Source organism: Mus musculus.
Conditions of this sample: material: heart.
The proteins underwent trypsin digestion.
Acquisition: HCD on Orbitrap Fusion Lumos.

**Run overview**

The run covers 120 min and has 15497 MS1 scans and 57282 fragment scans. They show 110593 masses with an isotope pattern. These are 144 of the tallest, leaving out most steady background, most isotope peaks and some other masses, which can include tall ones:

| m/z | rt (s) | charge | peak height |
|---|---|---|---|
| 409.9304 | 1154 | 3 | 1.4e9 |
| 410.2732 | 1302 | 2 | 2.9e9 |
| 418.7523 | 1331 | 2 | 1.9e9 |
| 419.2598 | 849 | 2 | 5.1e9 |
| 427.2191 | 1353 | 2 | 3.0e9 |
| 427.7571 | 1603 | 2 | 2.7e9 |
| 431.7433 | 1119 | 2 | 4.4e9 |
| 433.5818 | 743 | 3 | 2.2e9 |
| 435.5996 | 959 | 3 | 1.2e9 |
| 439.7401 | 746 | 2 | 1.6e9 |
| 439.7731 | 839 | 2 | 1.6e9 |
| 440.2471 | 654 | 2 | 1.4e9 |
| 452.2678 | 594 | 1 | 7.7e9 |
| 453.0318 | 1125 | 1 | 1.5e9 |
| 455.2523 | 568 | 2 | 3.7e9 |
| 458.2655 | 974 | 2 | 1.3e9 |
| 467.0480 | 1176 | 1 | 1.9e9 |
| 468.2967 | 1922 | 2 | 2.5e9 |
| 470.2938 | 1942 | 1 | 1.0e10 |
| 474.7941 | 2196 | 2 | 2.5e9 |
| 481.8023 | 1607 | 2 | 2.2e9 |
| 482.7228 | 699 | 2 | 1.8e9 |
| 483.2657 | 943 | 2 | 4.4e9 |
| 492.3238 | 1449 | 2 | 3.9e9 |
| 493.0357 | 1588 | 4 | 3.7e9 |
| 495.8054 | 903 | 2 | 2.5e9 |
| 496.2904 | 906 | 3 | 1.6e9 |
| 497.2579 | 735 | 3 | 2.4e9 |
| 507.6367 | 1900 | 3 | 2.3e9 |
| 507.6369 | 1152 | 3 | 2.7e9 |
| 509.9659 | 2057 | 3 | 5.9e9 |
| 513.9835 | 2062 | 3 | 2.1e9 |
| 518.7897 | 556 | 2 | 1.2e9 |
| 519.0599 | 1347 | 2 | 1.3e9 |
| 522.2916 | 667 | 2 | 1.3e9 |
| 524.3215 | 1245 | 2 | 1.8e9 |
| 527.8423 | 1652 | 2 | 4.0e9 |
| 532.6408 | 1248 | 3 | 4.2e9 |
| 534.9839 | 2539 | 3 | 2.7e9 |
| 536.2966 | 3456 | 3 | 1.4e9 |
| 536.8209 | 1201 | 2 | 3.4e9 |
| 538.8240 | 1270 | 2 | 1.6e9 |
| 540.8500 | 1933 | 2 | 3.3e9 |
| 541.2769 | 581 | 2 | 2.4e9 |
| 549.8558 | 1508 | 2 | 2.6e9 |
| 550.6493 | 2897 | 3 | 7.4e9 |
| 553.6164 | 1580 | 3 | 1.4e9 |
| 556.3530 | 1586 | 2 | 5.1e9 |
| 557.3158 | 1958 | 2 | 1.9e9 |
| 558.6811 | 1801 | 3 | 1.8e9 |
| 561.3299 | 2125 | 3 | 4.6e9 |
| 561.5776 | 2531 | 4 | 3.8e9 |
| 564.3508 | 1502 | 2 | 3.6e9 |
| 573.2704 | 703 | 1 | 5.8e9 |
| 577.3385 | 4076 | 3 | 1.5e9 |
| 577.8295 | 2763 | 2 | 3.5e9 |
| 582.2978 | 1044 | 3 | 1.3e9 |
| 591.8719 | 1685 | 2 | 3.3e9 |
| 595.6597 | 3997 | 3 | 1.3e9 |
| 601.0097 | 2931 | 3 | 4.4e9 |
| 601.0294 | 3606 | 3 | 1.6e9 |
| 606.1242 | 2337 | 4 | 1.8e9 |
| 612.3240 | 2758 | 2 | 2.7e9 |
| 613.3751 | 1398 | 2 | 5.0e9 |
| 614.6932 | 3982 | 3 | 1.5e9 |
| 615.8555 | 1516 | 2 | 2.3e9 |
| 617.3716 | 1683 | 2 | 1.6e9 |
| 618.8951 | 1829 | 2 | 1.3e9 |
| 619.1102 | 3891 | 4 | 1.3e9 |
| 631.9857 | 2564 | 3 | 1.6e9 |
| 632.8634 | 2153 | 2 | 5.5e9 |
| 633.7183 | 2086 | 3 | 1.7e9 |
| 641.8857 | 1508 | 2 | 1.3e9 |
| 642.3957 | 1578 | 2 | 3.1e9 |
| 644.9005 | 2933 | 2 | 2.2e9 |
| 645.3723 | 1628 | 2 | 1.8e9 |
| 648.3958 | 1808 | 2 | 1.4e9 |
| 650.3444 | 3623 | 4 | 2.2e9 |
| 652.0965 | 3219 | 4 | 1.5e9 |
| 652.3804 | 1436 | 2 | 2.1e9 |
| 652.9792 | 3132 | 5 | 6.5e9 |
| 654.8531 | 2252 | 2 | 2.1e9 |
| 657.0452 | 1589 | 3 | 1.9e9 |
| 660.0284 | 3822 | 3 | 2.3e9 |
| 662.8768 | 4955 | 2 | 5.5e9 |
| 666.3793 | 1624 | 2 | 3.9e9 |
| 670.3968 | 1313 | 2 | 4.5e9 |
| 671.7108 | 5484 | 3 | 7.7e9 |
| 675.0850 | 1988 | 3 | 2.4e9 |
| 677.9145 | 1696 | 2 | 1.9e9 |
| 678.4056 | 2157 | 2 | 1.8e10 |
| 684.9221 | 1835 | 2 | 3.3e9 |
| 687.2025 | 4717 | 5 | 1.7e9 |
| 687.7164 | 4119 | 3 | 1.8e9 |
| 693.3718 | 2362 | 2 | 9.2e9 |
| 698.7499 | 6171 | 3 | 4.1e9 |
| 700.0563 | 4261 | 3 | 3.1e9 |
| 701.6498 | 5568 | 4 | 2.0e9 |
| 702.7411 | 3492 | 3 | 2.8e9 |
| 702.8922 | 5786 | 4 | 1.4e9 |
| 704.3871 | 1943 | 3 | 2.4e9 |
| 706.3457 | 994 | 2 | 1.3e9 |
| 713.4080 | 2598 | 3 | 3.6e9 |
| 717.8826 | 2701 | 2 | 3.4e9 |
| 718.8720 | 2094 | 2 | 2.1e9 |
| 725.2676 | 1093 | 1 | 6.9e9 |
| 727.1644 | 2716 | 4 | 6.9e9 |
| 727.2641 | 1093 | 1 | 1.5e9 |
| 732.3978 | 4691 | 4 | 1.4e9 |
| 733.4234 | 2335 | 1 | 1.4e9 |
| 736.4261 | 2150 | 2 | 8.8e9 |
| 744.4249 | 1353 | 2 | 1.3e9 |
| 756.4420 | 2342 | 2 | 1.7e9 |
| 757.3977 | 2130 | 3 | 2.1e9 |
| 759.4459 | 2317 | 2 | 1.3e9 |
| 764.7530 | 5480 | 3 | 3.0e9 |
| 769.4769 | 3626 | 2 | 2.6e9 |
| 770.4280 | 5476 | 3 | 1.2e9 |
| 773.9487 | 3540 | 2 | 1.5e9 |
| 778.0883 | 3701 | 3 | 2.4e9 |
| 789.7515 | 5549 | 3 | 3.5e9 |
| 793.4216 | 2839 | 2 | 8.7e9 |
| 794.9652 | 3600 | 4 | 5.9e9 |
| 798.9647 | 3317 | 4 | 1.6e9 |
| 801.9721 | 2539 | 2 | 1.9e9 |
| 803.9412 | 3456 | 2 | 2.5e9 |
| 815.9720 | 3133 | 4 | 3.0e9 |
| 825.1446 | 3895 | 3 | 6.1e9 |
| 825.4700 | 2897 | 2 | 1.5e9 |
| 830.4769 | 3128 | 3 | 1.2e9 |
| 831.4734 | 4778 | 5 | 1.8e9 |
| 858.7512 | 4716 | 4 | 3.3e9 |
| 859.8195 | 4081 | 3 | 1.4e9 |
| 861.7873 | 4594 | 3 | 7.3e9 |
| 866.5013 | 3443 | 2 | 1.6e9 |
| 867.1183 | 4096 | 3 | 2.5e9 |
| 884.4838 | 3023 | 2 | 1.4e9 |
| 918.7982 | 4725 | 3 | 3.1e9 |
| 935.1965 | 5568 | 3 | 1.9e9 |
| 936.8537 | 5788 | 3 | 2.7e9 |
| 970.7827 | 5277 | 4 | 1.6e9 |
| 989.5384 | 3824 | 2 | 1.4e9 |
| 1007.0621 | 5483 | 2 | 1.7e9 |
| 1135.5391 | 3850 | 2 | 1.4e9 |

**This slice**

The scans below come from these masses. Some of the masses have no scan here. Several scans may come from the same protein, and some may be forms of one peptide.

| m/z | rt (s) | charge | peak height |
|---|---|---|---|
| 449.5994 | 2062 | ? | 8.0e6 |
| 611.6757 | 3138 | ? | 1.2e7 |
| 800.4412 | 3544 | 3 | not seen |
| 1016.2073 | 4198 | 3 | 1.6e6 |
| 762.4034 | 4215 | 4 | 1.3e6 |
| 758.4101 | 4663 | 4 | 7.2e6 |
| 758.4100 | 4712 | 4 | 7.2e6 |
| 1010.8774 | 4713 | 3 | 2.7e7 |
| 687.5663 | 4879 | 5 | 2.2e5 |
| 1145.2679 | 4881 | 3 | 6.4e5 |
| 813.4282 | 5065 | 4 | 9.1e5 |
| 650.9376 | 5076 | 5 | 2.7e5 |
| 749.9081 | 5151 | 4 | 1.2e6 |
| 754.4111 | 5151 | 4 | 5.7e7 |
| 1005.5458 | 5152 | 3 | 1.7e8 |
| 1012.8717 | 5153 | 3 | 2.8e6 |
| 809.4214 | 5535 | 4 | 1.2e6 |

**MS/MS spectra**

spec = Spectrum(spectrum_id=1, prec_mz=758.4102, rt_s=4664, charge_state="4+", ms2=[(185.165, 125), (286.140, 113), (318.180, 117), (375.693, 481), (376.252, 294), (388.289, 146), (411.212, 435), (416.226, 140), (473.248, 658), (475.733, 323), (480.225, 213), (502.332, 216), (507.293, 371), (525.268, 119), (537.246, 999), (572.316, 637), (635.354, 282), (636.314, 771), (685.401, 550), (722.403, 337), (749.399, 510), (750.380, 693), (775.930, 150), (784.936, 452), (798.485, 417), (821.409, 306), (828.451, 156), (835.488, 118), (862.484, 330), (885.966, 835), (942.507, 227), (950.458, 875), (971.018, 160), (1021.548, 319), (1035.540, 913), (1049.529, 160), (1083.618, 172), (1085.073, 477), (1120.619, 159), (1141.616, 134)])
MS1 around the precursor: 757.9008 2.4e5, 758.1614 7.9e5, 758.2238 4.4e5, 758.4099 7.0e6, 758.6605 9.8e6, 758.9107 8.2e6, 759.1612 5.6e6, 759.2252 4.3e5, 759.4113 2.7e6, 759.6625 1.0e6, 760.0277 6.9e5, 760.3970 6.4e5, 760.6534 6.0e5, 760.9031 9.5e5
First choice: (+304.21)-AMQDAEVSK(+304.21)SDIGEVILVGGM(+15.99)TR - 99%
From: Stress-70 protein, mitochondrial (Hspa9, P38647)
Peak labels:
int DIG	286.14
b1	376.25
y4-CH4SO	416.23
y5-CH4SO	473.25
y4	480.23
b2	507.29
y5	537.25
y6-CH4SO	572.32
b3	635.35
y6	636.31
y7-CH4SO	685.40
int SK(+304.21)SD	722.40
y7	749.40
b4	750.38
b9-H2O^2	775.93
b9^2	784.94
y8-CH4SO	798.49
b5	821.41
b10^2	828.45
y8	862.48
b11^2	885.97
b12^2	942.51
b6	950.46
b13^2	971.02
b14^2	1035.54
b7	1049.53
y11-CH4SO	1083.62
b15^2	1085.07
b16^2	1141.62

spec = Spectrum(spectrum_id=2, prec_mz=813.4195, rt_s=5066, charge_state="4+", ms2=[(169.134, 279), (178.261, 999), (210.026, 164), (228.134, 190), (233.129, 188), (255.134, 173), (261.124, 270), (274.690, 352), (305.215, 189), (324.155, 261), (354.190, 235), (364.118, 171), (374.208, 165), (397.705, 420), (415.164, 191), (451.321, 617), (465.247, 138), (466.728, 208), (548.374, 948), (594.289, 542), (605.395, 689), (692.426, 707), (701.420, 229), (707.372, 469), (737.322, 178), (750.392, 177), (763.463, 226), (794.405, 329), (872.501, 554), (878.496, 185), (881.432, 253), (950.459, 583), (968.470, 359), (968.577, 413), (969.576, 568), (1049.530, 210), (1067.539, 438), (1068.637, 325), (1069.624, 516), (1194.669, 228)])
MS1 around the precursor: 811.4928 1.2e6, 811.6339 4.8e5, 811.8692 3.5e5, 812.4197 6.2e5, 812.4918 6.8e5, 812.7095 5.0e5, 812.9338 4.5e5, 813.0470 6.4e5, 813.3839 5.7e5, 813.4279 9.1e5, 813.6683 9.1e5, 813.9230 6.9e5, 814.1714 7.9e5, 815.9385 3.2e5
First choice: (+304.21)-C(+57.02)ELSSSVQTDINLPYLTM(+15.99)DASGPK(+304.21) - 99%
From: Stress-70 protein, mitochondrial (Hspa9, P38647)
Peak labels:
int VQ	228.13
int PY-CO	233.13
int PY	261.12
y2^2	274.69
tag ion	305.22
int TM(+15.99)D	364.12
int LPY	374.21
y1	451.32
b1	465.25
y2	548.37
b2	594.29
y3	605.40
y4	692.43
b3	707.37
int PYLTM(+15.99)D	737.32
y11^2	750.39
y5	763.46
b4	794.41
y6	878.50
b5	881.43
b6-H2O	950.46
b6	968.47
b7-H2O	1049.53
b7	1067.54

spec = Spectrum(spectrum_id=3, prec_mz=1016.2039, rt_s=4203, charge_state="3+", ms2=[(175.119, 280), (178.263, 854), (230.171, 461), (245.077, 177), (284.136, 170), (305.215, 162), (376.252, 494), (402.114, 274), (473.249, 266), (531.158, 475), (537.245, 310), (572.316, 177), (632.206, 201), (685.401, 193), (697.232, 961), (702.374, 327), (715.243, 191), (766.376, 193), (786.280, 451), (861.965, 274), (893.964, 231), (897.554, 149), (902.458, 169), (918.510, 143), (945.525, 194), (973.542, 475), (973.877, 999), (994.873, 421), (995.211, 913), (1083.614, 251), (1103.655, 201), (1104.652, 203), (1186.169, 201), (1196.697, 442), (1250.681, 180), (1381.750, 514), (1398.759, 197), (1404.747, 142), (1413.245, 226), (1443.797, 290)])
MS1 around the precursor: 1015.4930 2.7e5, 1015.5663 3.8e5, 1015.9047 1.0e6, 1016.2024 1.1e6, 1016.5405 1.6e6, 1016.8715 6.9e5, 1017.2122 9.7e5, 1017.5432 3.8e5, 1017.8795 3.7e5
Relative to scan 1, the neutral mass is about 15.98 Da heavier. The peaks in common include that scan's b1 and y5. Shifted by that mass, divided by the ion's charge: that scan's b4 to 766.38, b11^2 to 893.96.
First choice: (+304.21)-AM(+15.99)QDAEVSK(+304.21)SDIGEVILVGGM(+15.99)TR - 60%
From: Stress-70 protein, mitochondrial (Hspa9, P38647), if the peptide is right
Peak labels:
y1	175.12
tag ion	305.22
b1	376.25
y5-CH4SO	473.25
y5	537.25
y6-CH4SO	572.32
y7-CH4SO	685.40
b4-CH4SO	702.37
b4	766.38
b11^2	893.96
y9-CH4SO	897.55
b6-CH4SO	902.46
p-CH4SO^3	994.87
p-CH4SO^3 isotope	995.21
y11-CH4SO	1083.61
y12-CH4SO	1196.70
y14-CH4SO	1398.76

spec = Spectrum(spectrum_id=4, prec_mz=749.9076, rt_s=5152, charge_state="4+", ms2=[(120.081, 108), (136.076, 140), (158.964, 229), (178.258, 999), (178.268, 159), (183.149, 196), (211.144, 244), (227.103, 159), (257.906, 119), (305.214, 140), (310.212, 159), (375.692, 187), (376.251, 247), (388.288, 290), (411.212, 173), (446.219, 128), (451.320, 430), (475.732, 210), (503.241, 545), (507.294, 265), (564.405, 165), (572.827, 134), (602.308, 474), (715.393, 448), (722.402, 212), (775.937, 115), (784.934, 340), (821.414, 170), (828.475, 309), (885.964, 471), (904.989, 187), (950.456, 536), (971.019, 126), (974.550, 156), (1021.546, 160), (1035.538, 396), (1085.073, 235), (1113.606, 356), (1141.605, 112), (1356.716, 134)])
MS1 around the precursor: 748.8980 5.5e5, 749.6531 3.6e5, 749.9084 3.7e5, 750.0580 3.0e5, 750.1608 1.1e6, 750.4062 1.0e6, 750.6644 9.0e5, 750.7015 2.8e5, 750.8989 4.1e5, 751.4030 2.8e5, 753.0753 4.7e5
Against scan 1, this peptide measures about 34.01 Da lighter. Shared peaks include scan 1's b5, b6, b9^2, b11^2, b13^2, b14^2, b15^2 and b16^2. Moved by the same mass: scan 1's y4 to 446.22, y5 to 503.24, y6 to 602.31, y7 to 715.39, y8 to 828.48.
First choice: (+304.21)-AMQDAEVSK(+304.21)SDIGEVILVGGMT(-18.01)R - 85%
From: Stress-70 protein, mitochondrial (Hspa9, P38647)
Peak labels:
tag ion	305.21
b1	376.25
y4	446.22
y5	503.24
b2	507.29
y6	602.31
y7	715.39
int SK(+304.21)SD	722.40
b9-H2O^2	775.94
b9^2	784.93
b5	821.41
y8	828.48
b11^2	885.96
b6	950.46
b13^2	971.02
y16^2	974.55
b14^2	1035.54
b15^2	1085.07
y11	1113.61
b16^2	1141.61

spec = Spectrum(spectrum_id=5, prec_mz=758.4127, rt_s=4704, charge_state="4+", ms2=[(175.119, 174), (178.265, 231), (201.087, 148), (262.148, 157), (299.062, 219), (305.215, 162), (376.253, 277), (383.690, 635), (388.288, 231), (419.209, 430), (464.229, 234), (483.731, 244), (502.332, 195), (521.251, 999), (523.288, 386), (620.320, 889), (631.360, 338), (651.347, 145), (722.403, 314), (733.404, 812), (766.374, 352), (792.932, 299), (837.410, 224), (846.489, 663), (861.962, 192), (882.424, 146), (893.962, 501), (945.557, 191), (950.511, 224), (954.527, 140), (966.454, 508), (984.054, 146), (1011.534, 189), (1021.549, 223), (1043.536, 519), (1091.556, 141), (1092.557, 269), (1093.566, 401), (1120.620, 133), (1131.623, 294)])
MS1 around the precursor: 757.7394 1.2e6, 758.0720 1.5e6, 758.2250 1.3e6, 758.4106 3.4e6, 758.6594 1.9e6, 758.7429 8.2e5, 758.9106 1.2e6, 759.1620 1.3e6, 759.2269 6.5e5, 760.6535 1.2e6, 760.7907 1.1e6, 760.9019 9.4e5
First choice: (+304.21)-AM(+15.99)QDAEVSK(+304.21)SDIGEVILVGGMTR - 99%
From: Stress-70 protein, mitochondrial (Hspa9, P38647)
Peak labels:
y1	175.12
int AE	201.09
tag ion	305.22
b1	376.25
y4	464.23
y5	521.25
b2	523.29
y6	620.32
b3	651.35
int SK(+304.21)SD	722.40
y7	733.40
b4	766.37
b9^2	792.93
b5	837.41
y8	846.49
b11^2	893.96
y9	945.56
b12^2	950.51
b6	966.45
b14^2	1043.54
y11	1131.62

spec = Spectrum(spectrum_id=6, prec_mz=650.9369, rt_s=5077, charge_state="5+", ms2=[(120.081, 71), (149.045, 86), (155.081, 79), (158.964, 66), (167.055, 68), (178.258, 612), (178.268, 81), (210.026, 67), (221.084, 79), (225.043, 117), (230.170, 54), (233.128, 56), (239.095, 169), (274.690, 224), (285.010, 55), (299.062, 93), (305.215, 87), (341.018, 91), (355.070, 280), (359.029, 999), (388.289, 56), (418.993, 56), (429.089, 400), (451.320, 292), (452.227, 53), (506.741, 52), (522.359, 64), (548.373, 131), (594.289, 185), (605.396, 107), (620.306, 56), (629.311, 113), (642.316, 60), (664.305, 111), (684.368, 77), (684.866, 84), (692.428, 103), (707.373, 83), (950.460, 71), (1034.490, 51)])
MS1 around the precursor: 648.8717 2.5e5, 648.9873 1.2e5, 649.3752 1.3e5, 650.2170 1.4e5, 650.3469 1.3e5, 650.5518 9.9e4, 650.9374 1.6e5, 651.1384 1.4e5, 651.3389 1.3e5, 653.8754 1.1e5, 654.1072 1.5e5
Same neutral mass as scan 2, in a different charge state and at about the same time. The peaks in common include scan 2's b2, b3, y1, y2, y2^2, y3 and y4.
First choice: (+304.21)-C(+57.02)ELSSSVQTDINLPYLTM(+15.99)DASGPK(+304.21) - 90%
From: Stress-70 protein, mitochondrial (Hspa9, P38647)
Peak labels:
y2^2	274.69
tag ion	305.22
y1	451.32
y2	548.37
b2	594.29
y3	605.40
y4	692.43
b3	707.37
b6-H2O	950.46

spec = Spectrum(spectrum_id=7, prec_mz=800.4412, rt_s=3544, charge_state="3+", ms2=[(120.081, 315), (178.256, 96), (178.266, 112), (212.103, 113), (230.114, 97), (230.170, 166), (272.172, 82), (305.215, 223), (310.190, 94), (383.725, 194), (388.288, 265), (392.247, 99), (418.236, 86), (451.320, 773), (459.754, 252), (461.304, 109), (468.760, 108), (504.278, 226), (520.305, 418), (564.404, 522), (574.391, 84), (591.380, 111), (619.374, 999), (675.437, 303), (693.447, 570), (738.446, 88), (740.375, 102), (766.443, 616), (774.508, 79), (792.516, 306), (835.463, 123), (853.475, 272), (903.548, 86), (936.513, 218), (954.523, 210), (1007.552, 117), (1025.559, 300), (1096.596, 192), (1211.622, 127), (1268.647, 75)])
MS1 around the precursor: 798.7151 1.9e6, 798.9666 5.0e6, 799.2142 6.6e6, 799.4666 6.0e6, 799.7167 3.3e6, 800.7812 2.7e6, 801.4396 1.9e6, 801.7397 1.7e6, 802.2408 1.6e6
First choice: (+304.21)-SQVFSTAADGQT(-18.01)QVEIK(+304.21) - 85%
From: Stress-70 protein, mitochondrial (Hspa9, P38647)
Peak labels:
F immonium	120.08
int QT(-18.01)	212.10
tag ion	305.22
b1	392.25
y1	451.32
b2	520.31
y2	564.40
a3	591.38
b3	619.37
y3-H2O	675.44
y3	693.45
a4	738.45
b4	766.44
y4-H2O	774.51
y4	792.52
b5-H2O	835.46
b5	853.48
y5-NH3	903.55
b6-H2O	936.51
b6	954.52
b7-H2O	1007.55
b7	1025.56
b8	1096.60
b9	1211.62
b10	1268.65

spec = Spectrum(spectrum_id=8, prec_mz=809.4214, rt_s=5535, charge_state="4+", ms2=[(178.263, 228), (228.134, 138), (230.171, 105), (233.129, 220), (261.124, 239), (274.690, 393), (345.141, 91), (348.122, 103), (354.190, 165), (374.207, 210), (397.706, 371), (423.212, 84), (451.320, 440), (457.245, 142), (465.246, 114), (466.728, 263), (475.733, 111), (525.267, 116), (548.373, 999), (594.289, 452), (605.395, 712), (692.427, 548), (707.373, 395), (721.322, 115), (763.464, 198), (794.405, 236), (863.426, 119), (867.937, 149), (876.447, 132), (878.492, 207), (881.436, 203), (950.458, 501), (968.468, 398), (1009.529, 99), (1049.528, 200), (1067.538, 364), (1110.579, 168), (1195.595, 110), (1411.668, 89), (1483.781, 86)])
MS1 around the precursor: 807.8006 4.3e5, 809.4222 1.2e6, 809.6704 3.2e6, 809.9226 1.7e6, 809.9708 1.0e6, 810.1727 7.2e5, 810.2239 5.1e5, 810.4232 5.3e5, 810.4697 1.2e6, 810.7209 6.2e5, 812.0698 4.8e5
Relative to scan 6, this peptide measures about 15.99 Da lighter. Recurring here: that scan's b2, b3, y1, y2, y2^2, y3 and y4.
First choice: (+304.21)-C(+57.02)ELSSSVQTDINLPYLTMDASGPK(+304.21) - 99%
From: Stress-70 protein, mitochondrial (Hspa9, P38647)
Peak labels:
int VQ	228.13
int PY-CO	233.13
int PY	261.12
y2^2	274.69
int QTD	345.14
int TMD	348.12
int LPY	374.21
y1	451.32
b1	465.25
y2	548.37
b2	594.29
y3	605.40
y4	692.43
b3	707.37
int PYLTMD	721.32
y5	763.46
b4	794.41
b5-H2O	863.43
y6	878.49
b5	881.44
b6-H2O	950.46
b6	968.47
y7	1009.53
b7-H2O	1049.53
b7	1067.54
y8	1110.58
b8	1195.60
b10	1411.67
y11	1483.78

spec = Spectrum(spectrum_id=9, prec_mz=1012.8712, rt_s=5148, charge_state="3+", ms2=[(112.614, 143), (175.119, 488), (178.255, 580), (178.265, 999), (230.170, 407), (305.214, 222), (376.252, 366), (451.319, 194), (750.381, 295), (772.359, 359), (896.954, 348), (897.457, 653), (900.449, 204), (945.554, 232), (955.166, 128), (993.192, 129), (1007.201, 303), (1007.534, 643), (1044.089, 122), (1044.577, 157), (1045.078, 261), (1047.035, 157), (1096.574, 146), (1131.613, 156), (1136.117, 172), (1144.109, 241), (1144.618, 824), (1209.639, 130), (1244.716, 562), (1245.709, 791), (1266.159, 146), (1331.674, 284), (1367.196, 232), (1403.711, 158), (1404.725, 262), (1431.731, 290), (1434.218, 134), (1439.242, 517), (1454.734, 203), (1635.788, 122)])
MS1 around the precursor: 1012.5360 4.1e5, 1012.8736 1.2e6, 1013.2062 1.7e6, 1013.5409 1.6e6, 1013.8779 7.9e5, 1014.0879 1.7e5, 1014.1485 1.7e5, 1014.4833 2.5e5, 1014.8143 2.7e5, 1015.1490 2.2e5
First choice: (+304.21)-AMQDAEVSK(+304.21)SDIGEVILVGGMTR with a sodium ion in place of a proton (+21.982 Da); the site is not settled - 40%
From: Stress-70 protein, mitochondrial (Hspa9, P38647), if the peptide is right
Peak labels:
y1	175.12
tag ion	305.21
b1	376.25
b4	750.38
b11^2	896.95
b11^2 isotope	897.46
y9	945.55
p-NH3^3	1007.20
p-NH3^3 isotope	1007.53
y17^2	1044.09
y11	1131.61
y19^2	1144.11
y12	1244.72
y12 isotope	1245.71
b22^2	1431.73

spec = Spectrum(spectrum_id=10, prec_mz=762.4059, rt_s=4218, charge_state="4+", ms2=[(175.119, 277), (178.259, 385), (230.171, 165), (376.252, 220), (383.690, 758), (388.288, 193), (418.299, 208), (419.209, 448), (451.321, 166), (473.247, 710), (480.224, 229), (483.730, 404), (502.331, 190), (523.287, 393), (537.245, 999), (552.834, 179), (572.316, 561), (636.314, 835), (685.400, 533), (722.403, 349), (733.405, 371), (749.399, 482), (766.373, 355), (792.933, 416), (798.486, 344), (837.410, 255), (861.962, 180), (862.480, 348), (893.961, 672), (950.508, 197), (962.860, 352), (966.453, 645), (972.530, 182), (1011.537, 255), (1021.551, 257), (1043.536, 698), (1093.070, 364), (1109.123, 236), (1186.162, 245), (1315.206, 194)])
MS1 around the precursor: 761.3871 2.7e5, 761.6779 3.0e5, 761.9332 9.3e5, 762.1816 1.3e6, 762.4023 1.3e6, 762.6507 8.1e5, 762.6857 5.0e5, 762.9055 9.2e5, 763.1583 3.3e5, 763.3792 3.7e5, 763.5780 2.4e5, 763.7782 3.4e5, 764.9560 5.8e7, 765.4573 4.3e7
Relative to scan 5, this peptide measures about 15.97 Da heavier. Shared peaks include that scan's b4, b5, b6, b9^2, b11^2, b12^2, b14^2 and y1. Shifted by that mass: that scan's y8 to 862.48.
First choice: (+304.21)-AM(+15.99)QDAEVSK(+304.21)SDIGEVILVGGM(+15.99)TR - 99%
From: Stress-70 protein, mitochondrial (Hspa9, P38647)
Peak labels:
y1	175.12
b1	376.25
y5-CH4SO	473.25
y4	480.22
b2	523.29
y5	537.25
y6-CH4SO	572.32
y6	636.31
y7-CH4SO	685.40
int SK(+304.21)SD	722.40
y7	749.40
b4	766.37
b9^2	792.93
y8-CH4SO	798.49
b5	837.41
y8	862.48
b11^2	893.96
b12^2	950.51
b6	966.45
b14^2	1043.54
b15^2	1093.07

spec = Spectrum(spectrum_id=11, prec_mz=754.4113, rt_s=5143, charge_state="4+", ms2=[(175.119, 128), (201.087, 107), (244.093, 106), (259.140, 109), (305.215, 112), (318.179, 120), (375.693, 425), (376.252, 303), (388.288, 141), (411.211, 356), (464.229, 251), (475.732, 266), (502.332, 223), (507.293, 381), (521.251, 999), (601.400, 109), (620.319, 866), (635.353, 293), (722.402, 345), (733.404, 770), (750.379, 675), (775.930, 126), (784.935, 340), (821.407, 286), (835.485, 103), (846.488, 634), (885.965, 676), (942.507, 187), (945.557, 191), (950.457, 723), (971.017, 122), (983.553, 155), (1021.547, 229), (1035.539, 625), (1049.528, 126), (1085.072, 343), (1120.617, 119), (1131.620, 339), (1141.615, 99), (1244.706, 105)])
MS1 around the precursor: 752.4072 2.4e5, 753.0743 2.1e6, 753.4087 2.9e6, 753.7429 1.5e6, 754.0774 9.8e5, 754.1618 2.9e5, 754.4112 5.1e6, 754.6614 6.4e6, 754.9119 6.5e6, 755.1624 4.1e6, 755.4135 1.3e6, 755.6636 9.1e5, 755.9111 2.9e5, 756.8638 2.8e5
Relative to scan 1, this peptide measures about 16.00 Da lighter. Shared peaks include scan 1's b7, b9^2, b11^2, b12^2, b13^2, b14^2, b15^2 and b16^2. Moved by the same mass: that scan's y4 to 464.23, y5 to 521.25, y6 to 620.32, y7 to 733.40, y8 to 846.49.
First choice: (+304.21)-AMQDAEVSK(+304.21)SDIGEVILVGGMTR - 99%
From: Stress-70 protein, mitochondrial (Hspa9, P38647)
Peak labels:
y1	175.12
int AE	201.09
int QD	244.09
y2-NH3	259.14
tag ion	305.22
b1	376.25
y4	464.23
b2	507.29
y5	521.25
y6	620.32
b3	635.35
int SK(+304.21)SD	722.40
y7	733.40
b4	750.38
b9-H2O^2	775.93
b9^2	784.94
y8	846.49
b11^2	885.97
b12^2	942.51
y9	945.56
b6	950.46
b13^2	971.02
y16^2	983.55
b14^2	1035.54
b7	1049.53
b15^2	1085.07
y11	1131.62
b16^2	1141.62
y12	1244.71

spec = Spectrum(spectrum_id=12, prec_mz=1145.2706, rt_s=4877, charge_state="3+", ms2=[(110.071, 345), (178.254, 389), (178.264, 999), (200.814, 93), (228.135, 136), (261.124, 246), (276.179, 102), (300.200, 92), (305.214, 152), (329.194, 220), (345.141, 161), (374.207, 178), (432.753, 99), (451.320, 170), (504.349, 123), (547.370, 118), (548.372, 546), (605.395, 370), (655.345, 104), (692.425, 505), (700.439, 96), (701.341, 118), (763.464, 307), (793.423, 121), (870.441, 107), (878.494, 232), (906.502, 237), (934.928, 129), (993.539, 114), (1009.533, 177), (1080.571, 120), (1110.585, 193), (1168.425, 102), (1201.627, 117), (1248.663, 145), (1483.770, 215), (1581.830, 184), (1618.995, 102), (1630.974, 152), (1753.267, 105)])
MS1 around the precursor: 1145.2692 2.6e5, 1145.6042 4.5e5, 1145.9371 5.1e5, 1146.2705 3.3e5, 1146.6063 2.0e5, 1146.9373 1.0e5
Compared with scan 8, the neutral mass is about 199.13 Da heavier. Shared peaks include scan 8's y2, y3, y4, y5, y6, y7, y8 and y11. Shifted by that mass: scan 8's b2 to 793.42 (b4 here), b3 to 906.50 (b5 here), b4 to 993.54 (b6 here), b5 to 1080.57 (b7 here).
First choice: AK(+304.21)C(+57.02)ELSSSVQTDINLPYLTMDASGPK(+304.21) - 99%
From: Stress-70 protein, mitochondrial (Hspa9, P38647)
Peak labels:
int VQ	228.14
int PY	261.12
tag ion	305.21
int QTD	345.14
int LPY	374.21
y1	451.32
b2	504.35
y2	548.37
y3	605.40
y4	692.43
y5	763.46
b4	793.42
y6	878.49
b5	906.50
b6	993.54
y7	1009.53
b7	1080.57
y8	1110.59
b9-H2O	1248.66
y11	1483.77

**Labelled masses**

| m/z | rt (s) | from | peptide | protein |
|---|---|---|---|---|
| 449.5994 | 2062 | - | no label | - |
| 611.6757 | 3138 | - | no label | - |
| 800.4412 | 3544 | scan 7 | (+304.21)-SQVFSTAADGQT(-18.01)QVEIK(+304.21) | Hspa9 |
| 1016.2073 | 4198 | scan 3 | (+304.21)-AM(+15.99)QDAEVSK(+304.21)SDIGEVILVGGM(+15.99)TR (uncertain) | Hspa9, if the peptide is right |
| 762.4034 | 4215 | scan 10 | (+304.21)-AM(+15.99)QDAEVSK(+304.21)SDIGEVILVGGM(+15.99)TR | Hspa9 |
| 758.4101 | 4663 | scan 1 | (+304.21)-AMQDAEVSK(+304.21)SDIGEVILVGGM(+15.99)TR | Hspa9 |
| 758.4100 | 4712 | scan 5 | (+304.21)-AM(+15.99)QDAEVSK(+304.21)SDIGEVILVGGMTR | Hspa9 |
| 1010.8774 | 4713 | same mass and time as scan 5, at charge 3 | (+304.21)-AM(+15.99)QDAEVSK(+304.21)SDIGEVILVGGMTR | Hspa9 |
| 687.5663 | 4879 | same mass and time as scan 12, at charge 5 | AK(+304.21)C(+57.02)ELSSSVQTDINLPYLTMDASGPK(+304.21) | Hspa9 |
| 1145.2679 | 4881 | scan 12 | AK(+304.21)C(+57.02)ELSSSVQTDINLPYLTMDASGPK(+304.21) | Hspa9 |
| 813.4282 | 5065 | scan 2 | (+304.21)-C(+57.02)ELSSSVQTDINLPYLTM(+15.99)DASGPK(+304.21) | Hspa9 |
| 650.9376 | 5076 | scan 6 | (+304.21)-C(+57.02)ELSSSVQTDINLPYLTM(+15.99)DASGPK(+304.21) | Hspa9 |
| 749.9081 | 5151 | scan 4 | (+304.21)-AMQDAEVSK(+304.21)SDIGEVILVGGMT(-18.01)R | Hspa9 |
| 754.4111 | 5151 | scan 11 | (+304.21)-AMQDAEVSK(+304.21)SDIGEVILVGGMTR | Hspa9 |
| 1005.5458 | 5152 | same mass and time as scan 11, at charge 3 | (+304.21)-AMQDAEVSK(+304.21)SDIGEVILVGGMTR | Hspa9 |
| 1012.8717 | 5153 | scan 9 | (+304.21)-AMQDAEVSK(+304.21)SDIGEVILVGGMTR, carrying a sodium ion in place of a proton (+21.982 Da) at an undetermined site (only a guess) | Hspa9, if the peptide is right |
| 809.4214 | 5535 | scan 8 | (+304.21)-C(+57.02)ELSSSVQTDINLPYLTMDASGPK(+304.21) | Hspa9 |

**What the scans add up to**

- Scans 1, 2, 4, 5, 6, 7, 8, 10, 11 and 12: 4 peptides of Stress-70 protein, mitochondrial (Hspa9, P38647). These scans cover residues 315-340, 369-391 and 469-485 of its 679 residues. Scans 3 and 9 may belong here too.